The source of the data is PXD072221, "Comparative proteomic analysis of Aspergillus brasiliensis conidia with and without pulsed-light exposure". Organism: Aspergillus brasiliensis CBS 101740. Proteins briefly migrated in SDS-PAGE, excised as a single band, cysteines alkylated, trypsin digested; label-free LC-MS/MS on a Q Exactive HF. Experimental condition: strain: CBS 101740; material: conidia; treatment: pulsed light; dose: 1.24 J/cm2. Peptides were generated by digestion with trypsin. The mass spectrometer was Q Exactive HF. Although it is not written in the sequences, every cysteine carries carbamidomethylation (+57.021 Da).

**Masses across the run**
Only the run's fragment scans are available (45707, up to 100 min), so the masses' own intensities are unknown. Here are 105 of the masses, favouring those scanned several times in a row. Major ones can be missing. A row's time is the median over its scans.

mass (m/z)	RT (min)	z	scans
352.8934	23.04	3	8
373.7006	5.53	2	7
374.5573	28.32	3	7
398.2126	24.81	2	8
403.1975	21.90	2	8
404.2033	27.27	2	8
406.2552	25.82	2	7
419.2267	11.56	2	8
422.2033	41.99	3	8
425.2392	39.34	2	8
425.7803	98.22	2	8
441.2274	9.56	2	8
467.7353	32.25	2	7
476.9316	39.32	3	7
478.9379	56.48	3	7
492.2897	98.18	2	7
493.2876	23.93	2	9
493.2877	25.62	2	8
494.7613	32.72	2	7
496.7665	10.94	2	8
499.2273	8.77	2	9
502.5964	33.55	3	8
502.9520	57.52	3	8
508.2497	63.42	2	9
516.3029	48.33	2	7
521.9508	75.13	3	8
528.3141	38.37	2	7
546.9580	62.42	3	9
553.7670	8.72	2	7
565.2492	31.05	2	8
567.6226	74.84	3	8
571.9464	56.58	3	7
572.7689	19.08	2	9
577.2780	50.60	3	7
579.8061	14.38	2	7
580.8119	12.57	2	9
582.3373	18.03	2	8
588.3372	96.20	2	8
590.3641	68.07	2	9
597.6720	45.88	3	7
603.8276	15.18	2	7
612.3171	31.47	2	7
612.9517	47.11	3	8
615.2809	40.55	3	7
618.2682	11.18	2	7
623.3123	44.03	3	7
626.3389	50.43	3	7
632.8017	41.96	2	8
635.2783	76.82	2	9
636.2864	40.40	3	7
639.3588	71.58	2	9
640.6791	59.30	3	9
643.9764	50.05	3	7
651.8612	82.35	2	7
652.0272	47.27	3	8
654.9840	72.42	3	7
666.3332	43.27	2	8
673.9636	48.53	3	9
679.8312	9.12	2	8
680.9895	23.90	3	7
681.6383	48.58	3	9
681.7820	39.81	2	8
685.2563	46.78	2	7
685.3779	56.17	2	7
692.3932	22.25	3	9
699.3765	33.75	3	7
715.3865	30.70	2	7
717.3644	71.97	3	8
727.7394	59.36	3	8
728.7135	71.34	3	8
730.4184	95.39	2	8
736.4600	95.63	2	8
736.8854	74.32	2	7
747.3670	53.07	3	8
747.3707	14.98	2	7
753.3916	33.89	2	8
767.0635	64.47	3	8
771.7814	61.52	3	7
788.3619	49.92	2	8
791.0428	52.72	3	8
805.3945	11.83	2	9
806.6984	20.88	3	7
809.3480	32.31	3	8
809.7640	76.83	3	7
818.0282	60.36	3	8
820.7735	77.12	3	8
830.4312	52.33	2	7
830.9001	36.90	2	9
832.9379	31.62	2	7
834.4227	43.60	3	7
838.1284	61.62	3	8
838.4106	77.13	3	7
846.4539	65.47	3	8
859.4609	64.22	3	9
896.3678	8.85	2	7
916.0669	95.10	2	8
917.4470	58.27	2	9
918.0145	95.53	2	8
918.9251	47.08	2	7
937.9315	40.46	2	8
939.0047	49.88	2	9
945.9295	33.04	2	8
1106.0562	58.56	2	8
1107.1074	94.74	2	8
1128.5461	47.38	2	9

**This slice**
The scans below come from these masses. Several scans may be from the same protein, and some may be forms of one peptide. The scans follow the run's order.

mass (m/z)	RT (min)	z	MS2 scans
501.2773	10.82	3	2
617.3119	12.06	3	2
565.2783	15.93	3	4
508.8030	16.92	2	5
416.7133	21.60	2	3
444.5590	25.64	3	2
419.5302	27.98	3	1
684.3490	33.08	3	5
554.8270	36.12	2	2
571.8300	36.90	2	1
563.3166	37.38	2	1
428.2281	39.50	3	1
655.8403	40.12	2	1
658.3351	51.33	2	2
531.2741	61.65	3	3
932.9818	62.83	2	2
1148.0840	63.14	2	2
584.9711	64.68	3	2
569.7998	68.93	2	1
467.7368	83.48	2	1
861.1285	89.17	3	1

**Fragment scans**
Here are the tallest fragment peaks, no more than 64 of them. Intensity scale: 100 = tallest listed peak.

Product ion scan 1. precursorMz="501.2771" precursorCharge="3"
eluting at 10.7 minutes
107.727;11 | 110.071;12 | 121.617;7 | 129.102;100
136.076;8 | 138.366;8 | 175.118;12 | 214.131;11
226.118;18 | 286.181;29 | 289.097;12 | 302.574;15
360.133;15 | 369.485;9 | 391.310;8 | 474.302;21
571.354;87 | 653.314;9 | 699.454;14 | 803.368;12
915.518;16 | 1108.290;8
Identified fragments:
y1: 175.118
y4: 474.302
y5: 571.354
y5^2: 286.181
y6: 699.454
y8: 915.518
b7: 803.368
internal CQ: 289.097
internal CQA: 360.133
Call: KCQAVTDKPSVIR
How sure: 0.90
Protein: Transketolase (ASPBRDRAFT_194499, A0A1L9UPI5)

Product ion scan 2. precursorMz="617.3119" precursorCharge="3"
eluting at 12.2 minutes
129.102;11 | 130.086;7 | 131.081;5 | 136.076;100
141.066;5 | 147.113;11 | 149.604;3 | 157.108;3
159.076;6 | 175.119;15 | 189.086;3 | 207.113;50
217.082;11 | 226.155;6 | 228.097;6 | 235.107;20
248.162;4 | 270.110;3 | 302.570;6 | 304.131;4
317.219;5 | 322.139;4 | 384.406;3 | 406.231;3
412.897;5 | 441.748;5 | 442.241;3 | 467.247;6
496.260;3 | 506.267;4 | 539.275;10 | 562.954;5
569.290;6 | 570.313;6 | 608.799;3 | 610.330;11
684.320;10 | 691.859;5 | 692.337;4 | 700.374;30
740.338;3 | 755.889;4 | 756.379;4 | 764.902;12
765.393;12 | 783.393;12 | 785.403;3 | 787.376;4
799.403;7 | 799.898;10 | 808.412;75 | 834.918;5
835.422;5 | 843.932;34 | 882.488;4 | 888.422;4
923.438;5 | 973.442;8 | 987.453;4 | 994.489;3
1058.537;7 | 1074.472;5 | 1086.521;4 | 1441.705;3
Identified fragments:
y1: 175.119
y7: 882.488
y7^2: 441.748
y8^2: 506.267
y9^2: 570.313
y11^2: 700.374
y12^2: 764.902
y13^2: 808.412
y13^3: 539.275
y14^2: 843.932
y14^3: 562.954
b2: 235.107
b3: 322.139
y1-H2O: 157.108
y10-NH3^2: 610.330
y11-NH3^2: 691.859
y12-H2O^2: 755.889
y12-NH3^2: 756.379
y13-H2O^2: 799.403
y13-NH3^2: 799.898
y14-H2O^2: 834.918
y14-NH3^2: 835.422
b3-H2O: 304.131
a2: 207.113
internal SE-CO: 189.086
internal SE: 217.082
internal PK: 226.155
internal PKEHAE: 692.337
imm. Y: 136.076
Call: YASEYPKEHAELTRR
How sure: 0.99
Protein: Transketolase (ASPBRDRAFT_194499, A0A1L9UPI5)
Looks chimeric with: GTSGM(ox)VDYSATK [z=2] - y1 147.113, b2 159.076, y2 248.162, y4 406.231, y5 569.290, y6 684.320, y7 783.393, y10 1074.472

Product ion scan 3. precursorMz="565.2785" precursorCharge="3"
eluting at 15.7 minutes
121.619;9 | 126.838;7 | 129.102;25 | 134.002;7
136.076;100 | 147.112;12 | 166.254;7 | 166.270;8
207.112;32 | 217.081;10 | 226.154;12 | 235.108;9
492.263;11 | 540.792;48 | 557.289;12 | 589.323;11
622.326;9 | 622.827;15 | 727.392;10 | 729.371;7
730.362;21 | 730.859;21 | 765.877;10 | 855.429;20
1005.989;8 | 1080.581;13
Compared with scan 2, the neutral mass is about 156.10 Da lighter. Recurring here: that scan's b2. Moved by the same mass, divided by the ion's charge: scan 2's y9^2 to 492.263 (y8^2 here), y11^2 to 622.326 (y10^2 here), y13^2 to 730.362 (y12^2 here), y14^2 to 765.877 (y13^2 here).
Identified fragments:
y5: 589.323
y7: 855.429
y8^2: 492.263
y9: 1080.581
y9^2: 540.792
y10^2: 622.326
y12^2: 730.362
y13^2: 765.877
b2: 235.108
a2: 207.112
internal SE: 217.081
internal PK: 226.154
imm. Y: 136.076
y12^2 13C: 730.859
Call: YASEYPKEHAELTR
How sure: 0.99
Protein: Transketolase (ASPBRDRAFT_194499, A0A1L9UPI5)

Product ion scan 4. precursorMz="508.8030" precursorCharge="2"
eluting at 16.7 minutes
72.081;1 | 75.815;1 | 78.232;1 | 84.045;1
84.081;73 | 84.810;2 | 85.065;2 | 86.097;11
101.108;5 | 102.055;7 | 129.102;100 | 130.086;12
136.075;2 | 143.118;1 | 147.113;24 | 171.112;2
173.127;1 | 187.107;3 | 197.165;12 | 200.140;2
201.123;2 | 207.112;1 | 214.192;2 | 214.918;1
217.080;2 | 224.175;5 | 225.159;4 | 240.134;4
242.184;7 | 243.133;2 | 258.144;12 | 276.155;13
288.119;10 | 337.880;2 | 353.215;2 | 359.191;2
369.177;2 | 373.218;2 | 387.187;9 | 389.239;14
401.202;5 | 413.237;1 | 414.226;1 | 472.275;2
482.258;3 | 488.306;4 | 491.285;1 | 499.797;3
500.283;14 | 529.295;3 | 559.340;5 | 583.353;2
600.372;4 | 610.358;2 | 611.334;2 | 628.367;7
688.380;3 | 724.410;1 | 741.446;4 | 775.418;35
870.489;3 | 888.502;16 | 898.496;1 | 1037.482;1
Identified fragments:
y1: 147.113
y2: 276.155
y3: 389.239
y4: 488.306
y5: 559.340
y6: 688.380
y7: 775.418
y8: 888.502
b2: 242.184
b5: 529.295
b6: 628.367
b7: 741.446
b8: 870.489
y1-H2O: 129.102
y1-NH3: 130.086
y2-H2O: 258.144
b2-H2O: 224.175
b2-NH3: 225.159
b6-H2O: 610.358
b6-NH3: 611.334
a1: 101.108
a2: 214.192
a6: 600.372
precursor-H2O^2: 499.797
precursor-NH3^2: 500.283
internal AV-CO: 143.118
internal AV: 171.112
internal LS-CO: 173.127
internal LS: 201.123
internal SE: 217.080
internal LE: 243.133
internal SEA: 288.119
internal SEAV: 387.187
internal LSEA: 401.202
internal EAVL: 413.237
imm. V: 72.081
imm. E-H2O: 84.045
imm. K-NH3: 84.081
imm. L/I: 86.097
imm. E: 102.055
Call: KLSEAVLEK
How sure: 0.99
Protein: Transketolase (ASPBRDRAFT_194499, A0A1L9UPI5)

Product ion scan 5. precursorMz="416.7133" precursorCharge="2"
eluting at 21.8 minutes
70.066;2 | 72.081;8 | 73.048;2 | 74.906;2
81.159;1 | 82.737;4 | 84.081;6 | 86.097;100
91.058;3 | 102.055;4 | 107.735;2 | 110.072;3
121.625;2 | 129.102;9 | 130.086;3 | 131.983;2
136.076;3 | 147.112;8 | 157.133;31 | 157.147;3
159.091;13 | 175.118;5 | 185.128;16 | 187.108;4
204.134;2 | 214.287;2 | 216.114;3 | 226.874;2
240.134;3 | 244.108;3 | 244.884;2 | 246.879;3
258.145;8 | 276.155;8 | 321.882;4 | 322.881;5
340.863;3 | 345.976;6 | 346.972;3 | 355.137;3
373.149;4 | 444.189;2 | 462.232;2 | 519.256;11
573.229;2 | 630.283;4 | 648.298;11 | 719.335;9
Identified fragments:
y1: 147.112
y2: 276.155
y3: 462.232
y4: 519.256
y5: 648.298
y6: 719.335
b2: 185.128
y1-H2O: 129.102
y1-NH3: 130.086
y2-H2O: 258.145
y5-H2O: 630.283
a2: 157.133
internal GW-CO: 216.114
internal GW: 244.108
internal EGW-H2O: 355.137
internal EGW: 373.149
internal AEGW: 444.189
imm. K-NH3: 84.081
imm. L/I: 86.097
imm. E: 102.055
imm. W: 159.091
Call: LAEGWEK
How sure: 0.99
Protein: Transketolase (ASPBRDRAFT_194499, A0A1L9UPI5)

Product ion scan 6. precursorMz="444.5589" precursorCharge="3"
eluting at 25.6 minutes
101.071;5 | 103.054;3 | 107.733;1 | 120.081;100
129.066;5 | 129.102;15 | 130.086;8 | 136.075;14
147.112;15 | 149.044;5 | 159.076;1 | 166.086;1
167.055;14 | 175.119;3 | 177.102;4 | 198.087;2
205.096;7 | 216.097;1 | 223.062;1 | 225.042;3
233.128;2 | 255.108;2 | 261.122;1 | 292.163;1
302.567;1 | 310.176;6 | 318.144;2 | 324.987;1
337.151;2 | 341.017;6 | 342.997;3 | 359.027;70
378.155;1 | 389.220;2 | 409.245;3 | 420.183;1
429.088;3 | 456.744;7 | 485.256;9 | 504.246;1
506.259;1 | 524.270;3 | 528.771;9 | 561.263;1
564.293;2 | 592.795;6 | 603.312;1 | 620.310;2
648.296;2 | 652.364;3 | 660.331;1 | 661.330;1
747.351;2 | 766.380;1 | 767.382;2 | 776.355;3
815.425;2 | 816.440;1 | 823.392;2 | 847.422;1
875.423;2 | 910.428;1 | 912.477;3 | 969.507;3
Identified fragments:
y1: 147.112
y2: 310.176
y3: 409.245
y4: 524.270
y5: 652.364
y6: 815.425
y7: 912.477
y7^2: 456.744
y8: 969.507
y8^2: 485.256
y9^2: 528.771
y10^2: 564.293
y11^2: 592.795
b2: 205.096
b5: 420.183
y1-H2O: 129.102
y1-NH3: 130.086
y2-H2O: 292.163
y4-H2O: 506.259
a2: 177.102
internal GA-CO: 101.071
internal GA: 129.066
internal AS: 159.076
internal GAS-H2O: 198.087
internal GAS: 216.097
internal PY-CO: 233.128
internal PY: 261.122
internal GPY: 318.144
internal PYK: 389.220
internal PYKD: 504.246
internal PYKDV: 603.312
internal PYKDVY: 766.380
imm. F: 120.081
imm. Y: 136.075
Call: FGASGPYKDVYK
How sure: 0.99
Protein: Transketolase (ASPBRDRAFT_194499, A0A1L9UPI5)

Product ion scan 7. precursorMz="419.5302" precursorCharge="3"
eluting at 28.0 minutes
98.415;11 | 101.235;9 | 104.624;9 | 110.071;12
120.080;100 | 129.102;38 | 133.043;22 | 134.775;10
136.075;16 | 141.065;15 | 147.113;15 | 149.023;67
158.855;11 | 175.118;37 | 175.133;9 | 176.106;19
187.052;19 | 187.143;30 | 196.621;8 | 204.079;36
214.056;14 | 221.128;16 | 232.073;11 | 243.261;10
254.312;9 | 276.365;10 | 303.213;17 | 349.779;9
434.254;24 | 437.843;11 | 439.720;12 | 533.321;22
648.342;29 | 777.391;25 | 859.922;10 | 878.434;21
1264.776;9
Identified fragments:
y1: 175.118
y2: 303.213
y3: 434.254
y4: 533.321
y5: 648.342
y6: 777.391
y7: 878.434
y7^2: 439.720
b2: 232.073
a1: 133.043
a2: 204.079
imm. F: 120.080
Call: CAFTEDVMKR
How sure: 0.99
Protein: Transketolase (ASPBRDRAFT_194499, A0A1L9UPI5)

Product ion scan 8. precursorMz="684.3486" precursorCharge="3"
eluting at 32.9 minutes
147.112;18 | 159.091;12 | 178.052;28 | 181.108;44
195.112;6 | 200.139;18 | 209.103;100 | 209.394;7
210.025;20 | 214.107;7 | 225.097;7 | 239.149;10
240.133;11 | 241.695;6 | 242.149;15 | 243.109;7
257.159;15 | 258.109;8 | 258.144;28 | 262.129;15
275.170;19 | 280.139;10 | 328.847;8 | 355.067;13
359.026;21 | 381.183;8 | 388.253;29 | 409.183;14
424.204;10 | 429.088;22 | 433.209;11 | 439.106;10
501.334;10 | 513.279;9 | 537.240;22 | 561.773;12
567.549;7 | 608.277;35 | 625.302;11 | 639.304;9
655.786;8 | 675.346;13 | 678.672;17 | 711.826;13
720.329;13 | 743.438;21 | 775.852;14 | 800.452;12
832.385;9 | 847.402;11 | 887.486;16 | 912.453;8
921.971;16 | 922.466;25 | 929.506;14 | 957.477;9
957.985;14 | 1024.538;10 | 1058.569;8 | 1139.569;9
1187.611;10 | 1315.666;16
Identified fragments:
y1: 147.112
y2: 275.170
y3: 388.253
y4: 501.334
y6: 743.438
y7: 929.506
y8: 1058.569
y10: 1315.666
y16^2: 921.971
y17^2: 957.477
b2: 209.103
b3: 280.139
b4: 409.183
b6: 537.240
b7: 608.277
b9^2: 433.209
b13^2: 711.826
b14^2: 775.852
b15^2: 832.385
y2-H2O: 257.159
y2-NH3: 258.144
b3-H2O: 262.129
b9-H2O: 847.402
b9-H2O^2: 424.204
a2: 181.108
precursor-NH3^3: 678.672
internal AK: 200.139
internal QL: 242.149
internal NQ: 243.109
internal EQ: 258.109
imm. W: 159.091
y16^2 13C: 922.466
y17^2 13C: 957.985
Call: HAAEGAAKEQEWNQLLQK
How sure: 0.99
Protein: Transketolase (ASPBRDRAFT_194499, A0A1L9UPI5)

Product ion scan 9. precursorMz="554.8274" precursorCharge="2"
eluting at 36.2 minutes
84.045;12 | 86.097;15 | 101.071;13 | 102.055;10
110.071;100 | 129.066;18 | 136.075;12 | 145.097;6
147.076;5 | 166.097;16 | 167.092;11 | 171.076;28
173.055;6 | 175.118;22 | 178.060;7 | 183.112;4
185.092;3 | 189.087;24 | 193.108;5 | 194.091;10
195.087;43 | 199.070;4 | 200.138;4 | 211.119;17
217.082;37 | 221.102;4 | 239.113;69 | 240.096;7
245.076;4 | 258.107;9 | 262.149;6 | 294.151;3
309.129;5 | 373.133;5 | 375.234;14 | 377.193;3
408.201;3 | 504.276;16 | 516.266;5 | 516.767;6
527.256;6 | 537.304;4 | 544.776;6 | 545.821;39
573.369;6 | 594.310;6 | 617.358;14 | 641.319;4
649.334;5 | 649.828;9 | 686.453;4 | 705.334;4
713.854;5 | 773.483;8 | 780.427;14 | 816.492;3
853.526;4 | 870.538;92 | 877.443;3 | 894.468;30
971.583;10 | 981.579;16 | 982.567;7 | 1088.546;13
Identified fragments:
y1: 175.118
y5: 573.369
y6: 686.453
y7: 773.483
y8: 870.538
y9: 971.583
b2: 239.113
b2-H2O: 221.102
a2: 211.119
precursor-H2O^2: 545.821
internal PS: 185.092
imm. L/I: 86.097
imm. H: 110.071
Call: HTPSILALTR
How sure: 0.99
Protein: Transketolase (ASPBRDRAFT_194499, A0A1L9UPI5)

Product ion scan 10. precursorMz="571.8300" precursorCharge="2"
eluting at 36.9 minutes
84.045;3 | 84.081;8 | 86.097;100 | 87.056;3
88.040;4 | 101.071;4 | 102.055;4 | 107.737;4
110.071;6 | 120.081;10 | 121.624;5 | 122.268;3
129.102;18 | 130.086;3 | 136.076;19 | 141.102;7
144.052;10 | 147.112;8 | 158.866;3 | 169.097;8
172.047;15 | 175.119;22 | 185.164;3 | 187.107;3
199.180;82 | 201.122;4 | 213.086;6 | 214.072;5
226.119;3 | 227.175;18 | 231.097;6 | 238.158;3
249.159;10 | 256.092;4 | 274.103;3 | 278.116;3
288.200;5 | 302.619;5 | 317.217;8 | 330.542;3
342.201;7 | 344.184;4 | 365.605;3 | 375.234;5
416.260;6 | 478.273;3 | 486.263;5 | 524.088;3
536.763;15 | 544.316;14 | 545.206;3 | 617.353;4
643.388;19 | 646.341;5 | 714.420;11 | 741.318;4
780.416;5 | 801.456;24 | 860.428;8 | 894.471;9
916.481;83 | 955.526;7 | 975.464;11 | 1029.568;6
Identified fragments:
y1: 175.119
y2: 288.200
y3: 416.260
y4: 544.316
y5: 643.388
y6: 714.420
y7: 801.456
y8: 916.481
y9: 1029.568
b2: 227.175
b3: 342.201
a2: 199.180
internal DSA-H2O: 256.092
internal DSA: 274.103
imm. Q-NH3: 84.045
imm. L/I: 86.097
imm. D: 88.040
imm. Q: 101.071
Call: LIDSAVQQIR
How sure: 0.99
Protein: Clp R domain-containing protein (ASPBRDRAFT_442369, A0A1L9URA5)

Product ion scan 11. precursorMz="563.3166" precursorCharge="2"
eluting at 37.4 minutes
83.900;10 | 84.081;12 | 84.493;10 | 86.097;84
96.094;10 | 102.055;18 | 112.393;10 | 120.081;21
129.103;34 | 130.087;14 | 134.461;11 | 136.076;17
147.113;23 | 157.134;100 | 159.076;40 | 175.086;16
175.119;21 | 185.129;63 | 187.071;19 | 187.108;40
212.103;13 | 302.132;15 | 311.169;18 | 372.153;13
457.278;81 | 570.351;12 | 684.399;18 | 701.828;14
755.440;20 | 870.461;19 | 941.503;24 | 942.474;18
Identified fragments:
y1: 147.113
y4: 457.278
y5: 570.351
y6: 684.399
y7: 755.440
y8: 870.461
y9: 941.503
b2: 185.129
y1-H2O: 129.103
y1-NH3: 130.087
a2: 157.134
internal AD-CO: 159.076
internal AD: 187.071
internal PN: 212.103
internal PNV: 311.169
internal ADAN: 372.153
imm. K-NH3: 84.081
imm. L/I: 86.097
Call: ALADANIPNVK
How sure: 0.99
Protein: Clp R domain-containing protein (ASPBRDRAFT_442369, A0A1L9URA5)

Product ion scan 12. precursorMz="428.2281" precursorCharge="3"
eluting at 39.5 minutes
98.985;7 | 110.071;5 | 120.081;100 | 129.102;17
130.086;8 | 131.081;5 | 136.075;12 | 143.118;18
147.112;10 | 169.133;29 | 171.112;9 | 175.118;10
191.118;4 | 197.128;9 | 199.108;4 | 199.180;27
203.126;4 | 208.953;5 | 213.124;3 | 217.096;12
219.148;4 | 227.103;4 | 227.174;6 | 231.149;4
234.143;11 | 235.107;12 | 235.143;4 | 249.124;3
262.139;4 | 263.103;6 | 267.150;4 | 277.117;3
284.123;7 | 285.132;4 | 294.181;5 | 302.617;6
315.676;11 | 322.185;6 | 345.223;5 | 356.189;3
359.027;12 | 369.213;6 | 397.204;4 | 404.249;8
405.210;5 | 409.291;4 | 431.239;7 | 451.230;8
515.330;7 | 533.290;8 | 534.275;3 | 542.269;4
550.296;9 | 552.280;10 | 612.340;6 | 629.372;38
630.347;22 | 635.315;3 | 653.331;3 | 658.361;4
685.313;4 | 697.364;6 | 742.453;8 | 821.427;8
Identified fragments:
y1: 147.112
y2: 234.143
y4: 404.249
y5: 533.290
y5^2: 267.150
y6: 630.347
y6^2: 315.676
b3: 405.210
b4: 552.280
b5: 653.331
y1-H2O: 129.102
y1-NH3: 130.086
y6-H2O: 612.340
b4-H2O: 534.275
b5-H2O: 635.315
internal PEG: 284.123
internal PEGI: 397.204
imm. F: 120.081
Call: KFEFTPEGISK
How sure: 0.99
Protein: Transketolase (ASPBRDRAFT_194499, A0A1L9UPI5)
Looks chimeric with: LLNGLAVR [z=2] - y1 175.118, b2 227.174, y3 345.223, y5 515.330, y6 629.372, y7 742.453

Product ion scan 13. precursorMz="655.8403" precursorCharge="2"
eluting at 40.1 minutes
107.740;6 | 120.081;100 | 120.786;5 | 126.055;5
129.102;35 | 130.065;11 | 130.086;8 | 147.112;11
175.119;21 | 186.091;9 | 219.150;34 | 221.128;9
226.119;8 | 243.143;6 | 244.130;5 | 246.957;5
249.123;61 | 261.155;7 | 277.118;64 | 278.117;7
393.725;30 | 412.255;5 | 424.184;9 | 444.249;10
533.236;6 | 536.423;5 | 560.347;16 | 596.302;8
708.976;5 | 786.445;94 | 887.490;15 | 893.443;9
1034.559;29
Identified fragments:
y1: 175.119
y5: 560.347
y7: 786.445
y7^2: 393.725
y8: 887.490
y8^2: 444.249
y9: 1034.559
b2: 277.118
b3: 424.184
a2: 249.123
imm. F: 120.081
Call: FEFTPEGISKR
How sure: 0.99
Protein: Transketolase (ASPBRDRAFT_194499, A0A1L9UPI5)

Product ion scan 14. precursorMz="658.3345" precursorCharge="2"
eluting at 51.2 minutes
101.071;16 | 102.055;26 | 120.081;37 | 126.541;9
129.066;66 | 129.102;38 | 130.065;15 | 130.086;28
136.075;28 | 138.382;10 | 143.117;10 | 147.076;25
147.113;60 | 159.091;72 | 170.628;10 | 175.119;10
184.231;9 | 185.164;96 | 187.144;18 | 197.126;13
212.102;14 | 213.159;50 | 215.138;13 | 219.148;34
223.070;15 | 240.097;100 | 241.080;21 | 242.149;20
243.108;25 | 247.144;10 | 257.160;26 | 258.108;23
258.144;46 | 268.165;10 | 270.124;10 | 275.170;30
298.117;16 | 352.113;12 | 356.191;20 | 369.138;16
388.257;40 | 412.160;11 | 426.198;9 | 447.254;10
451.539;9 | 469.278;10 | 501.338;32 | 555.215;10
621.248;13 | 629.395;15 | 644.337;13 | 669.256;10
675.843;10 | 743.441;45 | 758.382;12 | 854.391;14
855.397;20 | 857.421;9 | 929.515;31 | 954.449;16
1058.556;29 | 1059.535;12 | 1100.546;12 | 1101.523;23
Compared with scan 8, the neutral mass is about 735.37 Da lighter. Shared peaks include that scan's y1, y2, y3, y4, y6, y7 and y8.
Identified fragments:
y1: 147.113
y2: 275.170
y3: 388.257
y4: 501.338
y5: 629.395
y6: 743.441
y7: 929.515
y8: 1058.556
b2: 258.108
y1-H2O: 129.102
y1-NH3: 130.086
y2-H2O: 257.160
y2-NH3: 258.144
b2-H2O: 240.097
b2-NH3: 241.080
b3-H2O: 369.138
b4-H2O: 555.215
b5-H2O: 669.256
a1: 102.055
internal QL: 242.149
internal NQ: 243.108
internal NQL: 356.191
internal NQLL: 469.278
imm. Q: 101.071
imm. W: 159.091
Call: EQEWNQLLQK
How sure: 0.99
Protein: Transketolase (ASPBRDRAFT_194499, A0A1L9UPI5)

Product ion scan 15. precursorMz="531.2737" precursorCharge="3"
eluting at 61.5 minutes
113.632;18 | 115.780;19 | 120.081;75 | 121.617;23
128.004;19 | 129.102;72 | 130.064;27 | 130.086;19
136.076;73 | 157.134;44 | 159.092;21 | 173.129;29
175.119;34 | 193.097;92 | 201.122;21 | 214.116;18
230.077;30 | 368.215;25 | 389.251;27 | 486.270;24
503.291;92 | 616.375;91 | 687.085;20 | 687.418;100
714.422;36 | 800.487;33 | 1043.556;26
Identified fragments:
y1: 175.119
y3: 389.251
y4: 503.291
y5: 616.375
y6: 687.418
y7: 800.487
y4-NH3: 486.270
a2: 193.097
internal ND: 230.077
imm. Y: 136.076
Call: GYNDVDQLAINTIR
How sure: 0.90
Protein: Transketolase (ASPBRDRAFT_194499, A0A1L9UPI5)

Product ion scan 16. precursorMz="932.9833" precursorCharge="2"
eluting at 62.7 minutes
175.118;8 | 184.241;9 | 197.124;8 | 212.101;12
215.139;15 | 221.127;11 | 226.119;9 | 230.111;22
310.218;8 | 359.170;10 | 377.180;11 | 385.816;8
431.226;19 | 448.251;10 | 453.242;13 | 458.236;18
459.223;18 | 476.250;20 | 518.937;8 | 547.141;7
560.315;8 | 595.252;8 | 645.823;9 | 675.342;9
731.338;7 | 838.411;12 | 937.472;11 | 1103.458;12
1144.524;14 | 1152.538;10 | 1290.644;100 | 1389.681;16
Identified fragments:
y4: 560.315
y5: 675.342
y6: 838.411
y7: 937.472
y10: 1290.644
y10^2: 645.823
b2: 230.111
b3: 377.180
b4: 476.250
b2-H2O: 212.101
b3-H2O: 359.170
b4-H2O: 458.236
b4-NH3: 459.223
a4: 448.251
internal PQ: 226.119
internal VPQQ: 453.242
Call: QTFVVPQQVYDLYHK
How sure: 0.99
Protein: Transketolase (ASPBRDRAFT_194499, A0A1L9UPI5)

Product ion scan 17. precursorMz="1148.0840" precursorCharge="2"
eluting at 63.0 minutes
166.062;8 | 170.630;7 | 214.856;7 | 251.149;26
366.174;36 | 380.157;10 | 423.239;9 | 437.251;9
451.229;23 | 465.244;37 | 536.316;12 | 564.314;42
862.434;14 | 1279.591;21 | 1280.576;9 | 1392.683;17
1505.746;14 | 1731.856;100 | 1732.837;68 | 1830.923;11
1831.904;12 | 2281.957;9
Identified fragments:
y8: 862.434
y13: 1279.591
y14: 1392.683
y15: 1505.746
y17: 1731.856
y18: 1830.923
b2: 251.149
b3: 366.174
b4: 465.244
b5: 564.314
a4: 437.251
a5: 536.316
internal HDVV: 451.229
Call: IHDVVPELLSGSADLTGSNNTR
How sure: 0.90
Protein: Transketolase (ASPBRDRAFT_194499, A0A1L9UPI5)

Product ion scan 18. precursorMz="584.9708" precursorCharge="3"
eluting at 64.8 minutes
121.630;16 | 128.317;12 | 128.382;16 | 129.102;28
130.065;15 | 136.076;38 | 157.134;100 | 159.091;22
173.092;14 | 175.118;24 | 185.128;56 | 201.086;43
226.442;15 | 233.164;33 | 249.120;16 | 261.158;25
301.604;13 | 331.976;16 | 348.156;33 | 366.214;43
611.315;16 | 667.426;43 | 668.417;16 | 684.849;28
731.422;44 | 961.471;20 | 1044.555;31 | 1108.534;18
Identified fragments:
y1: 175.118
y6: 731.422
y6^2: 366.214
y8: 961.471
y9: 1108.534
y10^2: 611.315
y11^2: 684.849
b2: 185.128
y6-CH4SO: 667.426
a2: 157.134
internal AE-CO: 173.092
internal AE: 201.086
internal FL-CO: 233.164
internal FL: 261.158
internal AEF: 348.156
Call: ALAEFLFDDPKAM(ox)IR
How sure: 0.99
Protein: Clp R domain-containing protein (ASPBRDRAFT_442369, A0A1L9URA5)

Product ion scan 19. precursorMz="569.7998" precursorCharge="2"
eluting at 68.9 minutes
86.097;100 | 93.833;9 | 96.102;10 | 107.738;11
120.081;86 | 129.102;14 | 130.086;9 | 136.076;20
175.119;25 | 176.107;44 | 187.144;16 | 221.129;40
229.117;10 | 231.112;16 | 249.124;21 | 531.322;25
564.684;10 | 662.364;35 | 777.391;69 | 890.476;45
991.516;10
Identified fragments:
y1: 175.119
y5: 531.322
y6: 662.364
y7: 777.391
y8: 890.476
y9: 991.516
b2: 249.124
b2-H2O: 231.112
a2: 221.129
internal ID: 229.117
imm. L/I: 86.097
imm. F: 120.081
Call: FTIDMTALAR
How sure: 0.99
Protein: Clp R domain-containing protein (ASPBRDRAFT_442369, A0A1L9URA5)

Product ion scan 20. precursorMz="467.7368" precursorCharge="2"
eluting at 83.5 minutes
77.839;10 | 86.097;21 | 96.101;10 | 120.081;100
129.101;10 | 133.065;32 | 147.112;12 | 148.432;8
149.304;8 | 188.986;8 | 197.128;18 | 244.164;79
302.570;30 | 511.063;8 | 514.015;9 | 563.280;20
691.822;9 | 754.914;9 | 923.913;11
Identified fragments:
y1: 147.112
y2: 244.164
y5: 563.280
y1-H2O: 129.101
a2: 197.128
imm. L/I: 86.097
imm. F: 120.081
Call: (pyro)-QLFGFDPK
How sure: 0.90
Protein: Transketolase (ASPBRDRAFT_194499, A0A1L9UPI5)

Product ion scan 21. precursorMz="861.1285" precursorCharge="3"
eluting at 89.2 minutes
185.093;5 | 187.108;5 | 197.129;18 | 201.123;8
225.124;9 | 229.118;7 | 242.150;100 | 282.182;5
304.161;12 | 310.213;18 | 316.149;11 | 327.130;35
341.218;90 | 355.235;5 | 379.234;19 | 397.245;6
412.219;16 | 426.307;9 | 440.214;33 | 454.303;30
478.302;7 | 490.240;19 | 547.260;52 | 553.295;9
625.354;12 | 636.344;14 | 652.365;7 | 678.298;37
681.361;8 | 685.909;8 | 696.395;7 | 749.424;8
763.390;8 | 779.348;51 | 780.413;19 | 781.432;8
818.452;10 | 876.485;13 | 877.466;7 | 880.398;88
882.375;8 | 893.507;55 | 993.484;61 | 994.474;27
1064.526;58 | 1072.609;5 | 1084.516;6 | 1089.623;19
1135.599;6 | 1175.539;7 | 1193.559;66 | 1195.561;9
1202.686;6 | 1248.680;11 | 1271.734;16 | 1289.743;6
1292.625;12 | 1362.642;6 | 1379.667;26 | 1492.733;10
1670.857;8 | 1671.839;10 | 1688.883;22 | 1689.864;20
Identified fragments:
y2: 304.161
y3: 490.240
y4: 547.260
y5: 678.298
y6: 779.348
y7: 880.398
y8: 993.484
y9: 1064.526
y10: 1193.559
y11: 1292.625
y12: 1379.667
y13: 1492.733
y15: 1688.883
b2: 242.150
b3: 341.218
b4: 454.303
b7: 780.413
b8: 893.507
b10: 1089.623
b12: 1289.743
y10-H2O: 1175.539
y12-NH3: 1362.642
y15-H2O: 1670.857
y15-NH3: 1671.839
b2-NH3: 225.124
b7-NH3: 763.390
b8-NH3: 876.485
b10-NH3: 1072.609
b12-H2O: 1271.734
a4: 426.307
internal SV: 187.108
internal PV: 197.129
internal LS: 201.123
internal VE: 229.118
internal VLP: 310.213
internal SVE: 316.149
internal PDN: 327.130
internal PVLS: 397.245
internal LPDN: 440.214
internal PVLSVE: 625.354
Call: LQVLPDNIPVLSVEALTTMGWER
How sure: 0.99
Protein: Transketolase (ASPBRDRAFT_194499, A0A1L9UPI5)

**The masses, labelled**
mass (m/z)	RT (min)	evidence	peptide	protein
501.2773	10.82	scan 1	KCQAVTDKPSVIR	Transketolase (A0A1L9UPI5)
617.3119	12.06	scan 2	YASEYPKEHAELTRR	Transketolase (A0A1L9UPI5)
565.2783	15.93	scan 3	YASEYPKEHAELTR	Transketolase (A0A1L9UPI5)
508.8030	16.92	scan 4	KLSEAVLEK	Transketolase (A0A1L9UPI5)
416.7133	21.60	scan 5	LAEGWEK	Transketolase (A0A1L9UPI5)
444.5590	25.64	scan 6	FGASGPYKDVYK	Transketolase (A0A1L9UPI5)
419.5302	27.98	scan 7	CAFTEDVMKR	Transketolase (A0A1L9UPI5)
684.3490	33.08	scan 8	HAAEGAAKEQEWNQLLQK	Transketolase (A0A1L9UPI5)
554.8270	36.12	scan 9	HTPSILALTR	Transketolase (A0A1L9UPI5)
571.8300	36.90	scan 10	LIDSAVQQIR	Clp R domain-containing protein (A0A1L9URA5)
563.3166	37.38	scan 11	ALADANIPNVK	Clp R domain-containing protein (A0A1L9URA5)
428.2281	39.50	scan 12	KFEFTPEGISK	Transketolase (A0A1L9UPI5)
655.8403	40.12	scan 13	FEFTPEGISKR	Transketolase (A0A1L9UPI5)
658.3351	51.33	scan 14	EQEWNQLLQK	Transketolase (A0A1L9UPI5)
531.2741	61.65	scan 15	GYNDVDQLAINTIR	Transketolase (A0A1L9UPI5)
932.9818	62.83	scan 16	QTFVVPQQVYDLYHK	Transketolase (A0A1L9UPI5)
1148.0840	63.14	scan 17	IHDVVPELLSGSADLTGSNNTR	Transketolase (A0A1L9UPI5)
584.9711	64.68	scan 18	ALAEFLFDDPKAM(ox)IR	Clp R domain-containing protein (A0A1L9URA5)
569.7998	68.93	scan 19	FTIDMTALAR	Clp R domain-containing protein (A0A1L9URA5)
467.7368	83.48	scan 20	(pyro)-QLFGFDPK	Transketolase (A0A1L9UPI5)
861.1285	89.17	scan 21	LQVLPDNIPVLSVEALTTMGWER	Transketolase (A0A1L9UPI5)

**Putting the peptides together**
- Scans 1, 2, 3, 4, 5, 6, 7, 8, 9, 12, 13, 14, 15, 16, 17, 20 and 21: 17 peptides of Transketolase (ASPBRDRAFT_194499, A0A1L9UPI5). These scans cover residues 2-15, 198-207, 234-246, 278-333, 338-344, 360-390, 518-527, 603-625 and 636-659 of its 684 residues.
- Scans 10, 11, 18 and 19: 4 peptides of Clp R domain-containing protein (ASPBRDRAFT_442369, A0A1L9URA5). These scans cover residues 143-163, 185-194 and 650-664 of its 929 residues.